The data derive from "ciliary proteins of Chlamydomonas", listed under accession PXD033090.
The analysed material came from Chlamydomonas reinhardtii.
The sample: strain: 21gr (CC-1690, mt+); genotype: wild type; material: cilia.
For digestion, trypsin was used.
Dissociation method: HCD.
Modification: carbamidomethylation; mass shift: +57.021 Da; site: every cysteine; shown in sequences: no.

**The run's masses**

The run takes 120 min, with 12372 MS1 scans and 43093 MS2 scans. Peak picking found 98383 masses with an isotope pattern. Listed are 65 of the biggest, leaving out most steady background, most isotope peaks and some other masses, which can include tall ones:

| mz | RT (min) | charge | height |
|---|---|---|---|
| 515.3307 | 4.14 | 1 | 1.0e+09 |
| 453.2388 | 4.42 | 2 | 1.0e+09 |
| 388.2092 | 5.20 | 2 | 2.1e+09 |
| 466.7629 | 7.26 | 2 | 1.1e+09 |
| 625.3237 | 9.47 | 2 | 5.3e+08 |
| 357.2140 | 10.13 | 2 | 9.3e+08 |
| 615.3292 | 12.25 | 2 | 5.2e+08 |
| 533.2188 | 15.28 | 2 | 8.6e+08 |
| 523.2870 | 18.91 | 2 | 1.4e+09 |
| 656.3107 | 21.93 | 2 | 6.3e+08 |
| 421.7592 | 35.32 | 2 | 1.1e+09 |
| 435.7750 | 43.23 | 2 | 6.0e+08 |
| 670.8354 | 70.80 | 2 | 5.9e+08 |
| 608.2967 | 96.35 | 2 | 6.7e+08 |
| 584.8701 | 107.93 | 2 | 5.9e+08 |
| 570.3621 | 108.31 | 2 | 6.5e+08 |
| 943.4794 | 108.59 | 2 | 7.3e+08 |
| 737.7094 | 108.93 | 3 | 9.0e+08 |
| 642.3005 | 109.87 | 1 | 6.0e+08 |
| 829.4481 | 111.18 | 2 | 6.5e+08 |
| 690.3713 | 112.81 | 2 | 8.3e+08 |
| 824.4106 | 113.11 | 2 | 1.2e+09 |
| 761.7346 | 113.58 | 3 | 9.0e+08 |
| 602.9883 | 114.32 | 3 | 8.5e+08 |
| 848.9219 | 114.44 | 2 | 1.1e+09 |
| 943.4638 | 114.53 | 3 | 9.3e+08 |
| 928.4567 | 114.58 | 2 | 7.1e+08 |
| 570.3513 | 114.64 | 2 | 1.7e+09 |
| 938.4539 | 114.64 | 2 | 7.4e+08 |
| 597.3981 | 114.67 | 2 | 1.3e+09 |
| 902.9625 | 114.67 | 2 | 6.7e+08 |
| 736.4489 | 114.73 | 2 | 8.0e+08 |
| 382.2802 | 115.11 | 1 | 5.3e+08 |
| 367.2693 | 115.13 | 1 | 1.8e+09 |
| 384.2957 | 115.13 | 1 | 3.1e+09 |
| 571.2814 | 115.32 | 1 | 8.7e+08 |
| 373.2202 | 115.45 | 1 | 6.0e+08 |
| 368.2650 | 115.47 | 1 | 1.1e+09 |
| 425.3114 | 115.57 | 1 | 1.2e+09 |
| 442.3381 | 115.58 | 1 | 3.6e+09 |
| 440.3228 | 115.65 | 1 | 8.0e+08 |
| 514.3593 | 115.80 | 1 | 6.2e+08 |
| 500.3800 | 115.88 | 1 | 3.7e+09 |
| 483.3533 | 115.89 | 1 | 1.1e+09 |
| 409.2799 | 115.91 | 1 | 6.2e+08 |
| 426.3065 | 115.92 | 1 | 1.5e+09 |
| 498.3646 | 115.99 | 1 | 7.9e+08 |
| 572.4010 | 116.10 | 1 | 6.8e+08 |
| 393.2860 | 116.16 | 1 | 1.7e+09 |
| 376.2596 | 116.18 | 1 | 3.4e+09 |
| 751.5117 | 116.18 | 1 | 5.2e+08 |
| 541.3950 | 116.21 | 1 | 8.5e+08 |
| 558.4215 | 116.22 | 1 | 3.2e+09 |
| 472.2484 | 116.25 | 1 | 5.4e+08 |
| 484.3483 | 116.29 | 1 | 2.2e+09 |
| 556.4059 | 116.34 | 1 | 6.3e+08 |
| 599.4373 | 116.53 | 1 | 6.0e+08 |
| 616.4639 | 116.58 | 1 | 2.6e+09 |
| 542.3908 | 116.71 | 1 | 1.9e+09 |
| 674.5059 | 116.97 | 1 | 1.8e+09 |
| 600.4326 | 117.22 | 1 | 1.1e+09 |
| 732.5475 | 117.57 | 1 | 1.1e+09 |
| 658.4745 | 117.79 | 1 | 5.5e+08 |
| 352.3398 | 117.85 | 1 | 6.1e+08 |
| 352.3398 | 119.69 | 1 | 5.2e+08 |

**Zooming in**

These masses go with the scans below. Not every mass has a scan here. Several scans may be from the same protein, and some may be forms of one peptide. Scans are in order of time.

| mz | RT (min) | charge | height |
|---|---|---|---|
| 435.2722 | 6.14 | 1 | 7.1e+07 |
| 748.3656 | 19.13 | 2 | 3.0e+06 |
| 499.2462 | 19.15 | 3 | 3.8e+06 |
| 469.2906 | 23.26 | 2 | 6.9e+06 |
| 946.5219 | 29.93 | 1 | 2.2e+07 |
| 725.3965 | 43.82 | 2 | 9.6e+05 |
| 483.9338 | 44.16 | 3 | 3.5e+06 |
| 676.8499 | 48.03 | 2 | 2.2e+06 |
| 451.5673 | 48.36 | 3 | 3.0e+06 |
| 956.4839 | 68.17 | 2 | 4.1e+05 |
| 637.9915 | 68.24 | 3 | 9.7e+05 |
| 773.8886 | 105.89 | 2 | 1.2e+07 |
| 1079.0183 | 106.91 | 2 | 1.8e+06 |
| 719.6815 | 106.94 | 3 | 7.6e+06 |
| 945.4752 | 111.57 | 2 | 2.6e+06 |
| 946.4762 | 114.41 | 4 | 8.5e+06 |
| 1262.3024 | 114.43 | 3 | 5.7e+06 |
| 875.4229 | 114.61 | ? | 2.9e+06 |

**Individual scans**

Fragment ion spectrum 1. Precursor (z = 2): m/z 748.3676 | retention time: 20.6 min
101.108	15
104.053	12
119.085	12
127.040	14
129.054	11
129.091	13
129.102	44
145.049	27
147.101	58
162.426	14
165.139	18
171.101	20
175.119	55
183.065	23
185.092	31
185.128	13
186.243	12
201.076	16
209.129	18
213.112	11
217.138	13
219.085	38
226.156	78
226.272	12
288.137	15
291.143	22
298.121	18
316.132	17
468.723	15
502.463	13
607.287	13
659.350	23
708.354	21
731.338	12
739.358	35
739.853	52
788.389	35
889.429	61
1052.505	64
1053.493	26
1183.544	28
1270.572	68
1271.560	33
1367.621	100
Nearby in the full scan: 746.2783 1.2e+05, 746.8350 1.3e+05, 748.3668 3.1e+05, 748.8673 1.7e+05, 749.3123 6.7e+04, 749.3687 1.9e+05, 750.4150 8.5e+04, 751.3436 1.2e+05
Explained peaks: {"1367.621": "y12+", "226.156": "b2+", "1270.572": "y11+", "1052.505": "y9+", "889.429": "y8+", "175.119": "y1+", "739.853": "prec-NH3++", "788.389": "y7+", "739.358": "prec-H2O++", "185.092": "internal PS", "1183.544": "y10+", "659.350": "y6+", "209.129": "b2-NH3+", "298.121": "internal PSM-H2O", "316.132": "internal PSM", "101.108": "a1+", "607.287": "b5+", "104.053": "imm M"}
Match: KPSMYTEANVAER
Certainty: 99%
From: Uncharacterized protein (CHLRE_13g573500v5, A8HSW0)

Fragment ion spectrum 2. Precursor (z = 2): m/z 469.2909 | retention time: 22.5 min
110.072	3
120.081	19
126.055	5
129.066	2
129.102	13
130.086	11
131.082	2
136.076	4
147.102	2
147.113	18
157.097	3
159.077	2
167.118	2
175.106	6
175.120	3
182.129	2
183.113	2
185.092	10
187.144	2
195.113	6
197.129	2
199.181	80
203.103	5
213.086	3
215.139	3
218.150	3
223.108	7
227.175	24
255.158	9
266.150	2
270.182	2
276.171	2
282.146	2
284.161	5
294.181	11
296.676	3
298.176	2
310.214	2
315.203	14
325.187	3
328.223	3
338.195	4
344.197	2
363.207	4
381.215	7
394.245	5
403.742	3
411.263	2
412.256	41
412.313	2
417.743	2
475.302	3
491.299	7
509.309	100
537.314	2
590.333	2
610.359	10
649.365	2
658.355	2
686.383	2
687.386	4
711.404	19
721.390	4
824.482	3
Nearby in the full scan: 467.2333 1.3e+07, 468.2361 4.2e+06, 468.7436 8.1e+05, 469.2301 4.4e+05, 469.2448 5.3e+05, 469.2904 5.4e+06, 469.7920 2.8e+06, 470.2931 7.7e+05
Explained peaks: {"509.309": "y5+", "199.181": "a2+", "412.256": "y4+", "227.175": "b2+", "711.404": "y7+", "147.113": "y1+", "315.203": "y3+", "129.102": "y1-H2O+", "130.086": "y1-NH3+", "610.359": "y6+", "185.092": "internal TT-H2O", "255.158": "y5++", "195.113": "internal PP", "175.106": "internal TT-CO", "203.103": "internal TT", "394.245": "y4-H2O+", "403.742": "y8-H2O++", "824.482": "y8+", "296.676": "y6-H2O++", "328.223": "b3+", "218.150": "y2+", "215.139": "internal LT", "310.214": "b3-H2O+", "298.176": "y3-NH3+", "197.129": "internal LT-H2O", "266.150": "internal PPA", "167.118": "internal PP-CO", "411.263": "b4-H2O+", "187.144": "internal LT-CO"}
Match: LLTTPPPAK
Certainty: 99%
From: Uncharacterized protein (CHLRE_13g573500v5, A8HSW0)

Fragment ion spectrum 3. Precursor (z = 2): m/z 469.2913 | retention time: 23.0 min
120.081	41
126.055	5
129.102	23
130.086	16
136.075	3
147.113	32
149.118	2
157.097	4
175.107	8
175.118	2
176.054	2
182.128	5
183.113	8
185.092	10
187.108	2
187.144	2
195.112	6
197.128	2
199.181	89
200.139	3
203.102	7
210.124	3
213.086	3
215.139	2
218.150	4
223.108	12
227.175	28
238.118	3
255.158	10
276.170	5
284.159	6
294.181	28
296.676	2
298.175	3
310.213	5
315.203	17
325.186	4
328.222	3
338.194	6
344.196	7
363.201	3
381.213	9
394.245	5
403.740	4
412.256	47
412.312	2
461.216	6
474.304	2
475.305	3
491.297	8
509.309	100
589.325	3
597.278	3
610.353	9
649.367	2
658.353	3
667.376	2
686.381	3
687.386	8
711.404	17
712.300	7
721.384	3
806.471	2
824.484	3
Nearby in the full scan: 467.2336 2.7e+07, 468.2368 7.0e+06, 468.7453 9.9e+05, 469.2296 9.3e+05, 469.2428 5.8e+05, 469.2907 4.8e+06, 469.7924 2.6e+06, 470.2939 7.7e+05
Same precursor as scan 2. Shared peaks include scan 2's y2+, y3+, y4+, y5+, y5++, y6+, y7+ and y8+.
Explained peaks: {"509.309": "y5+", "199.181": "a2+", "412.256": "y4+", "147.113": "y1+", "227.175": "b2+", "129.102": "y1-H2O+", "711.404": "y7+", "315.203": "y3+", "130.086": "y1-NH3+", "255.158": "y5++", "185.092": "internal TT-H2O", "610.353": "y6+", "175.107": "internal TT-CO", "203.102": "internal TT", "195.112": "internal PP", "394.245": "y4-H2O+", "310.213": "b3-H2O+", "403.740": "y8-H2O++", "218.150": "y2+", "824.484": "y8+", "200.139": "y2-H2O+", "363.201": "internal PPPA", "328.222": "b3+", "298.175": "y3-NH3+", "296.676": "y6-H2O++", "215.139": "internal LT", "197.128": "internal LT-H2O", "806.471": "y8-H2O+", "187.144": "internal LT-CO"}
Match: LLTTPPPAK
Certainty: 99%
From: Uncharacterized protein (CHLRE_13g573500v5, A8HSW0)

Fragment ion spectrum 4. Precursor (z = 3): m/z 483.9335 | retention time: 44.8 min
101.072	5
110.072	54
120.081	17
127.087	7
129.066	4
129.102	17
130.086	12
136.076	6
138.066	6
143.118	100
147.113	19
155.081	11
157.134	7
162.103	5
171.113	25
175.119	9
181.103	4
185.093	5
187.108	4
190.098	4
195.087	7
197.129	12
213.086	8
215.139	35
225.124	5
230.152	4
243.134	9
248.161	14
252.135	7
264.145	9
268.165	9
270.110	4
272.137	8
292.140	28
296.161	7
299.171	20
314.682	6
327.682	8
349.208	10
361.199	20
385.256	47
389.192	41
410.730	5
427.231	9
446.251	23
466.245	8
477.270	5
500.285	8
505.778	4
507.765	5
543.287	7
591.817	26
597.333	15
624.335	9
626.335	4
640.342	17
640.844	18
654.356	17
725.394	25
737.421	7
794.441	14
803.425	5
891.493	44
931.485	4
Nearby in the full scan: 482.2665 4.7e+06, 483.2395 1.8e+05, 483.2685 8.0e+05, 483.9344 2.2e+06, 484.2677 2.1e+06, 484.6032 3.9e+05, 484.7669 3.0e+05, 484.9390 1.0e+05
Explained peaks: {"143.118": "a2+", "110.072": "imm H", "891.493": "y8+", "389.192": "internal PPGH", "292.140": "internal PGH", "591.817": "y11++", "725.394": "prec++", "171.113": "b2+", "446.251": "y8++", "147.113": "y1+", "640.844": "y12++ iso1", "640.342": "y12++", "129.102": "y1-H2O+", "120.081": "imm F", "248.161": "y2+", "794.441": "y7+", "197.129": "internal VP", "130.086": "y1-NH3+", "155.081": "internal PG", "349.208": "y3+", "624.335": "y5+", "427.231": "y12+++", "268.165": "b3+", "543.287": "y10++", "195.087": "internal GH", "737.421": "y6+", "127.087": "internal PG-CO", "252.135": "internal PPG", "101.072": "imm Q", "477.270": "y4+", "230.152": "y2-H2O+", "505.778": "y9-H2O++"}
Match: AVPPGHPGLFQTTK
Certainty: 99%
From: Uncharacterized protein (CHLRE_13g573500v5, A8HSW0)

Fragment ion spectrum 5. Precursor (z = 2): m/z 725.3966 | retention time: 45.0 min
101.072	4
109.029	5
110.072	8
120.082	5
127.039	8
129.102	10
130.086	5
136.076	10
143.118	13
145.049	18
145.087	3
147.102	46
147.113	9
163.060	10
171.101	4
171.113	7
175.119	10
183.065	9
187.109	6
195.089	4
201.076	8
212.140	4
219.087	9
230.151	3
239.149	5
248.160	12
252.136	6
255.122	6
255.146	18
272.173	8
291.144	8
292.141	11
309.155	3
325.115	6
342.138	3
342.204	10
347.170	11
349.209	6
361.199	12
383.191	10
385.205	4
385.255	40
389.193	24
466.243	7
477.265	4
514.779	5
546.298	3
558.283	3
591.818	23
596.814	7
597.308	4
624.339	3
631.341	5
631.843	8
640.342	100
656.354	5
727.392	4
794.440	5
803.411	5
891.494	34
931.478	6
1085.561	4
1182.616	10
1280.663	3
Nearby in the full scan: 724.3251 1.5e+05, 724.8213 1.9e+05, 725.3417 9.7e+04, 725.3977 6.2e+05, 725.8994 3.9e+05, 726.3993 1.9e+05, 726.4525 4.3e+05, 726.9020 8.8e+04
The same neutral mass as scan 4, at another charge and at about the same time. Recurring here: scan 4's y2+, y3+, y4+, y5+, y7+, y8+, y11++ and y12++.
Explained peaks: {"640.342": "y12++", "891.494": "y8+", "389.193": "internal PPGH", "591.818": "y11++", "143.118": "a2+", "248.160": "y2+", "292.141": "internal PGH", "129.102": "y1-H2O+", "1182.616": "y11+", "147.113": "y1+", "110.072": "imm H", "631.843": "y12-H2O++ iso1", "171.113": "b2+", "349.209": "y3+", "252.136": "internal PPG", "631.341": "y12-H2O++", "514.779": "y9++", "794.440": "y7+", "130.086": "y1-NH3+", "120.082": "imm F", "656.354": "b7+", "101.072": "imm Q", "477.265": "y4+", "1085.561": "y10+", "195.089": "internal GH", "230.151": "y2-H2O+", "624.339": "y5+"}
Match: AVPPGHPGLFQTTK
Certainty: 99%
From: Uncharacterized protein (CHLRE_13g573500v5, A8HSW0)

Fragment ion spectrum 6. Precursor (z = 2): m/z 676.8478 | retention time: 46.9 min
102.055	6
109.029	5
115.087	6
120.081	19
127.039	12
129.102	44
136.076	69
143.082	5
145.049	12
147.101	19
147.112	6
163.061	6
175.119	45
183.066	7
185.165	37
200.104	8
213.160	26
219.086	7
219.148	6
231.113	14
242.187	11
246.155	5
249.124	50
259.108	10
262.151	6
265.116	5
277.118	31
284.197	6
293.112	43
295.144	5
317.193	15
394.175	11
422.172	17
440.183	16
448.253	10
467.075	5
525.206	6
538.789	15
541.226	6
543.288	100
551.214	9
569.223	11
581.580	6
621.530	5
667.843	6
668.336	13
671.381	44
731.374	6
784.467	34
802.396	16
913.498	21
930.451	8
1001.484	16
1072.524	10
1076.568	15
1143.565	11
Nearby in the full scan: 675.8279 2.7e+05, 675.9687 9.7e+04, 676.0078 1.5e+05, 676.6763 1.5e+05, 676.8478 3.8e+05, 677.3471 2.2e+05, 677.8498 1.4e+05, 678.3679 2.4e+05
Explained peaks: {"543.288": "y5+", "136.076": "imm Y", "249.124": "a2+", "175.119": "y1+", "671.381": "y6+", "293.112": "internal YE", "784.467": "y7+", "277.118": "b2+", "120.081": "imm F", "422.172": "b3-H2O+", "440.183": "b3+", "1076.568": "y9+", "317.193": "y3+", "538.789": "y9++", "668.336": "prec-NH3++", "242.187": "internal IK", "569.223": "b4+", "448.253": "y8-H2O++", "259.108": "b2-H2O+", "551.214": "b4-H2O+", "667.843": "prec-H2O++", "115.087": "internal AA-CO", "541.226": "a4+", "102.055": "a1+", "143.082": "internal AA", "265.116": "internal YE-CO", "246.155": "y2+"}
Match: EFYEIKPEAAR
Certainty: 99%
From: Uncharacterized protein (CHLRE_13g573500v5, A8HSW0)

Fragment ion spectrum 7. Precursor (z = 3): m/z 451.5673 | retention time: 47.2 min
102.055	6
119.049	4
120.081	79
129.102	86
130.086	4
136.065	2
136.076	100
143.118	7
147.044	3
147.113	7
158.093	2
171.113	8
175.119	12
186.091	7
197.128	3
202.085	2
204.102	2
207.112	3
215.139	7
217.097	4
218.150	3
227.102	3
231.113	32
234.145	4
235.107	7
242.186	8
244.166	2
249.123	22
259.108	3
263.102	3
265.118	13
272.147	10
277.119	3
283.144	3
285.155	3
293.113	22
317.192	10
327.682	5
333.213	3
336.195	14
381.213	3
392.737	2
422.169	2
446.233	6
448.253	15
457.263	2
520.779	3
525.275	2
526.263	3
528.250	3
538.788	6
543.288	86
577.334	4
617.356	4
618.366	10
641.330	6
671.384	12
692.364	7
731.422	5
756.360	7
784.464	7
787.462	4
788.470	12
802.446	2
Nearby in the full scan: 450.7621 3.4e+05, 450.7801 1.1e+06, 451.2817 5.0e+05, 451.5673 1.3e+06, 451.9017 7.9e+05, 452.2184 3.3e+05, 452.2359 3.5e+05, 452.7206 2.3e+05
Same neutral mass as scan 6, at another charge and at about the same time. Recurring here: that scan's b2+, y1+, y3+, y5+, y6+, y7+ and y9++.
Explained peaks: {"136.076": "imm Y", "543.288": "y5+", "120.081": "imm F", "293.113": "internal YE", "249.123": "a2+", "448.253": "y8-H2O++", "336.195": "y6++", "265.118": "internal YE-CO", "671.384": "y6+", "175.119": "y1+", "272.147": "y5++", "317.192": "y3+", "242.186": "internal IK", "784.464": "y7+", "446.233": "y4+", "102.055": "a1+", "538.788": "y9++", "327.682": "y6-NH3++", "259.108": "b2-H2O+", "227.102": "internal PE", "526.263": "y5-NH3+", "277.119": "b2+", "457.263": "y8++", "422.169": "b3-H2O+", "158.093": "y1-NH3+", "525.275": "y5-H2O+", "392.737": "y7++"}
Match: EFYEIKPEAAR
Certainty: 99%
From: Uncharacterized protein (CHLRE_13g573500v5, A8HSW0)

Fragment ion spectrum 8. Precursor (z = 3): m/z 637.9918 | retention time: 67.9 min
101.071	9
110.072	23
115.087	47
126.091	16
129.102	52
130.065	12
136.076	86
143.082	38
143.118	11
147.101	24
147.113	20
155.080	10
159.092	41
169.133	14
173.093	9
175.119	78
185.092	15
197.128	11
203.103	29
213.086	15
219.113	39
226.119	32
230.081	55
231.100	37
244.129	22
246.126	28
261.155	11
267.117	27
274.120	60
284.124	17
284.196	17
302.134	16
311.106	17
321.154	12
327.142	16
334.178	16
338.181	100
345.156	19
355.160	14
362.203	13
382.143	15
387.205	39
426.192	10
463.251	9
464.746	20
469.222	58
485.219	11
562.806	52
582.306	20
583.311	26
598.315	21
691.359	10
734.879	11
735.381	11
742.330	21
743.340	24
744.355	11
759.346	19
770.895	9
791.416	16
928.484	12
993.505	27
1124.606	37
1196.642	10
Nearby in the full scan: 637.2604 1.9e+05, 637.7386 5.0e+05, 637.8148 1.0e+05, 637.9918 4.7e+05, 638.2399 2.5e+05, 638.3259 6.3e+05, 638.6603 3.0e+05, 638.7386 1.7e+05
Explained peaks: {"562.806": "y10++", "129.102": "y1-H2O+", "115.087": "a2+", "159.092": "imm W", "387.205": "y7-H2O++", "143.082": "b2+", "1124.606": "y10+", "226.119": "b3-H2O+", "110.072": "imm H", "244.129": "b3+", "147.113": "y1+", "464.746": "y8++", "345.156": "internal ASW", "284.124": "internal ATE-H2O", "302.134": "internal ATE", "327.142": "internal ASW-H2O", "791.416": "y7+", "355.160": "b4-H2O+", "362.203": "y3+", "928.484": "y8+", "735.381": "y13++ iso1", "261.155": "y2+", "734.879": "y13++", "426.192": "b5-H2O+", "691.359": "y12++", "173.093": "y3-NH3++", "463.251": "y4+"}
Match: AATEASWAPVHNLTTTNK
Certainty: 99%
From: Uncharacterized protein (CHLRE_13g573500v5, A8HSW0)

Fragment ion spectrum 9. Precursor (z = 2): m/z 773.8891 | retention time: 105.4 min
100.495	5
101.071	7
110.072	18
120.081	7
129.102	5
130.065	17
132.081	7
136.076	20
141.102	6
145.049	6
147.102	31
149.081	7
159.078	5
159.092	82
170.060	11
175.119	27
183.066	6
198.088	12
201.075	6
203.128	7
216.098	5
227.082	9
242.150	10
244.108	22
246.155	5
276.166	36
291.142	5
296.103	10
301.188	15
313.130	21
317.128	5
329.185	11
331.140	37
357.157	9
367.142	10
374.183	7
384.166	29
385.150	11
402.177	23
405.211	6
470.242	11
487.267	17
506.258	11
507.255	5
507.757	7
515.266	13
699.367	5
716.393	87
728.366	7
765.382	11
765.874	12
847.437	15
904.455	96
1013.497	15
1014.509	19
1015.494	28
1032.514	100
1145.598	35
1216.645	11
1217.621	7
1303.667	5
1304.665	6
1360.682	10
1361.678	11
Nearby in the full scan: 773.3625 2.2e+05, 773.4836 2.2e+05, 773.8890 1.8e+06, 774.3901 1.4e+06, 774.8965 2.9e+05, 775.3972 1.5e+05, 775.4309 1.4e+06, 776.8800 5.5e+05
Explained peaks: {"1032.514": "y9+", "904.455": "y8+", "716.393": "y6+", "159.092": "imm W", "331.140": "b3+", "276.166": "y2+", "1145.598": "y10+", "384.166": "b4-H2O+", "1015.494": "y9-NH3+", "175.119": "y1+", "402.177": "b4+", "244.108": "b2+", "313.130": "b3-H2O+", "1014.509": "y9-H2O+", "487.267": "a5+", "847.437": "y7+", "515.266": "b5+", "198.088": "internal GSA-H2O", "506.258": "y4+", "1216.645": "y11+", "1361.678": "y13+ iso1", "242.150": "internal IQ", "1360.682": "y13+", "507.757": "y9-H2O++", "101.071": "imm Q", "374.183": "a4+", "405.211": "y3+", "1304.665": "y12+ iso1", "159.078": "internal SA", "317.128": "internal QGM", "699.367": "y6-NH3+", "216.098": "internal GSA", "1303.667": "y12+"}
Match: WGSAIQGMPLTETR
Certainty: 99%
From: Uncharacterized protein (CHLRE_13g573500v5, A8HSW0)

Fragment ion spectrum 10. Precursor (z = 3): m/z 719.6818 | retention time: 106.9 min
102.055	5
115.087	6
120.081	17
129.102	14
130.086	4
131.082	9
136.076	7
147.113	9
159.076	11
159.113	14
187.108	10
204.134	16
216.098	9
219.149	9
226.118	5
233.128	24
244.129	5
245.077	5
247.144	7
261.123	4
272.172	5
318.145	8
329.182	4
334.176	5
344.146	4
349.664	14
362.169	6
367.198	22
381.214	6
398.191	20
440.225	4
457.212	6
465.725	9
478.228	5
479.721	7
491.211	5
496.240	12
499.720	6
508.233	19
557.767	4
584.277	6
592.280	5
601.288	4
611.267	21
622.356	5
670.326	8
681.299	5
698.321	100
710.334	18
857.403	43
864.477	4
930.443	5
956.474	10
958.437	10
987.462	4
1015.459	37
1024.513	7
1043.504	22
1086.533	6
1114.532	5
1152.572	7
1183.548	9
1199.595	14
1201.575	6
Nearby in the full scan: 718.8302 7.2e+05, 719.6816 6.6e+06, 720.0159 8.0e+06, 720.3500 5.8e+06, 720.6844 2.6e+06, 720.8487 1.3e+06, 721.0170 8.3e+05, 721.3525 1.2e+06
Explained peaks: {"698.321": "b7+", "857.403": "y7+", "1015.459": "b10+", "233.128": "internal PY-CO", "1043.504": "y9+", "367.198": "y3+", "611.267": "y5+", "398.191": "b8++", "508.233": "b10++", "710.334": "y6+", "120.081": "imm F", "204.134": "y2+", "1199.595": "y11+", "349.664": "b7++", "129.102": "y1-H2O+", "496.240": "y4+", "187.108": "y2-NH3+", "956.474": "y8+", "958.437": "b9+", "1183.548": "b12-H2O+", "147.113": "y1+", "219.149": "internal VF-CO", "670.326": "a7+", "318.145": "internal PYG", "247.144": "internal VF", "136.076": "imm Y", "479.721": "b9++", "362.169": "internal FVD", "1086.533": "a11+", "499.720": "b10-NH3++", "584.277": "b6+", "226.118": "internal GVS-H2O", "478.228": "y4-H2O+", "491.211": "internal FVDE", "245.077": "internal DE", "681.299": "b7-NH3+", "334.176": "internal SVF", "592.280": "b12-H2O++", "1114.532": "b11+", "244.129": "internal GVS", "102.055": "imm E", "930.443": "a9+", "557.767": "b11++", "987.462": "a10+", "261.123": "internal PY", "344.146": "internal VDE", "130.086": "y1-NH3+", "601.288": "b12++", "440.225": "b4+"}
Match: RPGESGNPYGVSVFVDEYGK
Certainty: 99%
From: Uncharacterized protein (CHLRE_13g573500v5, A8HSW0)
Probably mixed in: SAEGACELLQSFK [z=2] - b2+ 159.076, y3+ 381.214, y5+ 622.356, y7+ 864.477, y8+ 1024.513, y10+ 1152.572

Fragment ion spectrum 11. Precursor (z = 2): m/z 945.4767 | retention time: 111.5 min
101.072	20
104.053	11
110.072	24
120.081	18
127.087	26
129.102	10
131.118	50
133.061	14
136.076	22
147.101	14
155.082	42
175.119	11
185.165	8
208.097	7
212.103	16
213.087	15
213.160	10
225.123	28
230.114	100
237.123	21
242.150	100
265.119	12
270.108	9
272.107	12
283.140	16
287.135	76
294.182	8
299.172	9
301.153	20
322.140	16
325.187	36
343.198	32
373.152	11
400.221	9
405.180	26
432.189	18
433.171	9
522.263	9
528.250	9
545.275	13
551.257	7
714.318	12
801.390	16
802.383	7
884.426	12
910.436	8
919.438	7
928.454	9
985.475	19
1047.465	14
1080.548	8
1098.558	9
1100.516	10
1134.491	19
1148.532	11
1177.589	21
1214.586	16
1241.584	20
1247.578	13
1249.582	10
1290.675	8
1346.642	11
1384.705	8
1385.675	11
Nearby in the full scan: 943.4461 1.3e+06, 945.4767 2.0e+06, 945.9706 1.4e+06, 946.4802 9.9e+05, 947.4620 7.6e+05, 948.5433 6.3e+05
Explained peaks: {"242.150": "b2+", "230.114": "y2+", "287.135": "y3+", "155.082": "internal GP", "325.187": "b3-H2O+", "343.198": "b3+", "225.123": "b2-NH3+", "127.087": "internal GP-CO", "110.072": "imm H", "136.076": "imm Y", "237.123": "internal TY-CO", "101.072": "imm Q", "801.390": "y7+", "1214.586": "y11+", "212.103": "y2-H2O+", "322.140": "internal TYG", "213.087": "y2-NH3+", "133.061": "y1+", "545.275": "b5-H2O+", "265.119": "internal TY", "400.221": "y4+", "270.108": "y3-NH3+"}
Match: LQTYGLADNIHYTIGPN
Certainty: 99%
From: Uncharacterized protein (CHLRE_13g573500v5, A8HSW0)

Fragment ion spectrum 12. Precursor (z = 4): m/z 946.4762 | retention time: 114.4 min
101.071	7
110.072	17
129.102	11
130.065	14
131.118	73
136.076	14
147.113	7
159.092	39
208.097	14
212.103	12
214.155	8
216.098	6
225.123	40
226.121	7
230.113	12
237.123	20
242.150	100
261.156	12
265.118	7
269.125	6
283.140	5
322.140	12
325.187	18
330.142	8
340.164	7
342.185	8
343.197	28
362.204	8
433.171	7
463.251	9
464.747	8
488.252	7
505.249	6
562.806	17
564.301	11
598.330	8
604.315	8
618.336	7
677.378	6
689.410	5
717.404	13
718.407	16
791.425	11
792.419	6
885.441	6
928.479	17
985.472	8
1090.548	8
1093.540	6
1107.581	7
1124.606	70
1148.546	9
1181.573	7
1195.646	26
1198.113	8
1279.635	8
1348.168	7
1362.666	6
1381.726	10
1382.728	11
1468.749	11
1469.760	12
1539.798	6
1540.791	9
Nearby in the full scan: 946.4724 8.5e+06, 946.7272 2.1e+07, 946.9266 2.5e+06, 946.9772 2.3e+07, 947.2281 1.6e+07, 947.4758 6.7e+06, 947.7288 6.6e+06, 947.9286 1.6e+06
Against scan 8, the neutral mass is about 1870.92 Da heavier. Recurring here: that scan's y2+, y3+, y4+, y7+, y8+, y8++, y10+ and y10++.
Explained peaks: {"242.150": "b2+", "1124.606": "y10+", "225.123": "b2-NH3+", "159.092": "imm W", "343.197": "b3+", "1195.646": "y11+", "237.123": "internal TY-CO", "325.187": "b3-H2O+", "110.072": "imm H", "928.479": "y8+", "562.806": "y10++", "136.076": "imm Y", "322.140": "internal TYG", "212.103": "internal PN", "1469.760": "y13+ iso1", "230.113": "internal QT", "261.156": "y2+", "129.102": "y1-H2O+", "1468.749": "y13+", "791.425": "y7+", "1382.728": "y12+ iso1", "564.301": "y5+", "1381.726": "y12+", "1540.791": "y14+ iso1", "463.251": "y4+", "1090.548": "y21++", "598.330": "y11++", "214.155": "a2+", "362.204": "y3+", "464.747": "y8++", "101.071": "imm Q", "340.164": "internal GPNA", "1107.581": "y10-NH3+", "488.252": "b4-H2O+", "265.118": "internal TY", "147.113": "y1+", "1539.798": "y14+", "677.378": "y6+", "269.125": "internal GPN", "885.441": "y16++", "216.098": "internal TN", "283.140": "internal PNA"}
Match: LQTYGLADNIHYTIGPNAATEASWAPVHNLTTTNK
Certainty: 99%
From: Uncharacterized protein (CHLRE_13g573500v5, A8HSW0)

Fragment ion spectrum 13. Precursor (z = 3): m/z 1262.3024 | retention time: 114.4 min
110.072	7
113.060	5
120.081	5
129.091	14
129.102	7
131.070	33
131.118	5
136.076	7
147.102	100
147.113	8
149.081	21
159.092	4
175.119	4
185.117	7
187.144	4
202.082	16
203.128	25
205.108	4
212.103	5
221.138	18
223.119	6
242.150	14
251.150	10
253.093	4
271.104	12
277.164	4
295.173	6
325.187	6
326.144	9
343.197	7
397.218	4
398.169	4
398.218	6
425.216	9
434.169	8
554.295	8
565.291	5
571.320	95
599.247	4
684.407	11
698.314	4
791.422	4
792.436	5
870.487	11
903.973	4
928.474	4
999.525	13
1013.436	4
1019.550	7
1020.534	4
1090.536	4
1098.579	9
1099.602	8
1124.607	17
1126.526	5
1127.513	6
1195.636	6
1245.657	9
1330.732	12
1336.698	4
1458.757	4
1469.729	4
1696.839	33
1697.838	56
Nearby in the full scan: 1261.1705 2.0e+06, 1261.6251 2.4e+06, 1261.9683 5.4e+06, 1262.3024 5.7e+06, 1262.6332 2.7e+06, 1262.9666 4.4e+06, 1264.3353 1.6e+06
Explained peaks: {"1124.607": "y10+", "242.150": "b2+", "554.295": "y10-NH3++", "147.113": "y1+", "129.102": "y1-H2O+", "110.072": "imm H", "343.197": "b3+", "136.076": "imm Y", "1195.636": "y11+", "325.187": "b3-H2O+", "159.092": "imm W", "928.474": "y8+", "791.422": "y7+", "1090.536": "y21++"}
Match: LQTYGLADNIHYTIGPNAATEASWAPVHNLTTTNK with an M+2 precursor
Certainty: 60%
From: Uncharacterized protein (CHLRE_13g573500v5, A8HSW0), if the peptide is right

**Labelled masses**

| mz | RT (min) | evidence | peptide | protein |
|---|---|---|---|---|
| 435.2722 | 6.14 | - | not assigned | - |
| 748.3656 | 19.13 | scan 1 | KPSMYTEANVAER | Uncharacterized protein (A8HSW0) |
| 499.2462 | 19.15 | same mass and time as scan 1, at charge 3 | KPSMYTEANVAER | Uncharacterized protein (A8HSW0) |
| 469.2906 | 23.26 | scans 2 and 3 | LLTTPPPAK | Uncharacterized protein (A8HSW0) |
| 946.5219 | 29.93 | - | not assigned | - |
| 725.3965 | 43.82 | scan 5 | AVPPGHPGLFQTTK | Uncharacterized protein (A8HSW0) |
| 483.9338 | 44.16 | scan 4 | AVPPGHPGLFQTTK | Uncharacterized protein (A8HSW0) |
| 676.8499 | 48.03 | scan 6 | EFYEIKPEAAR | Uncharacterized protein (A8HSW0) |
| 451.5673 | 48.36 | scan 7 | EFYEIKPEAAR | Uncharacterized protein (A8HSW0) |
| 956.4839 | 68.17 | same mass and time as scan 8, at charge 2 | AATEASWAPVHNLTTTNK | Uncharacterized protein (A8HSW0) |
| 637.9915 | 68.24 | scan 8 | AATEASWAPVHNLTTTNK | Uncharacterized protein (A8HSW0) |
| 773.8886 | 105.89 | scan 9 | WGSAIQGMPLTETR | Uncharacterized protein (A8HSW0) |
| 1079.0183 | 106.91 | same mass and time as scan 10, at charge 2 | RPGESGNPYGVSVFVDEYGK | Uncharacterized protein (A8HSW0) |
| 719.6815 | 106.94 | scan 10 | RPGESGNPYGVSVFVDEYGK | Uncharacterized protein (A8HSW0) |
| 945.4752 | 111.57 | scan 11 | LQTYGLADNIHYTIGPN | Uncharacterized protein (A8HSW0) |
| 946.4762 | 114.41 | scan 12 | LQTYGLADNIHYTIGPNAATEASWAPVHNLTTTNK | Uncharacterized protein (A8HSW0) |
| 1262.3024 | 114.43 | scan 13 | LQTYGLADNIHYTIGPNAATEASWAPVHNLTTTNK with an M+2 precursor (uncertain) | Uncharacterized protein (A8HSW0), if the peptide is right |
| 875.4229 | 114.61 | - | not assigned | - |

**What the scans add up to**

- Scans 1, 2, 3, 4, 5, 6, 7, 8, 9, 10, 11 and 12: 9 peptides of Uncharacterized protein (CHLRE_13g573500v5, A8HSW0). These scans cover residues 56-69, 76-84, 87-145 and 193-226 of its 235 residues. Scan 13 may belong here too.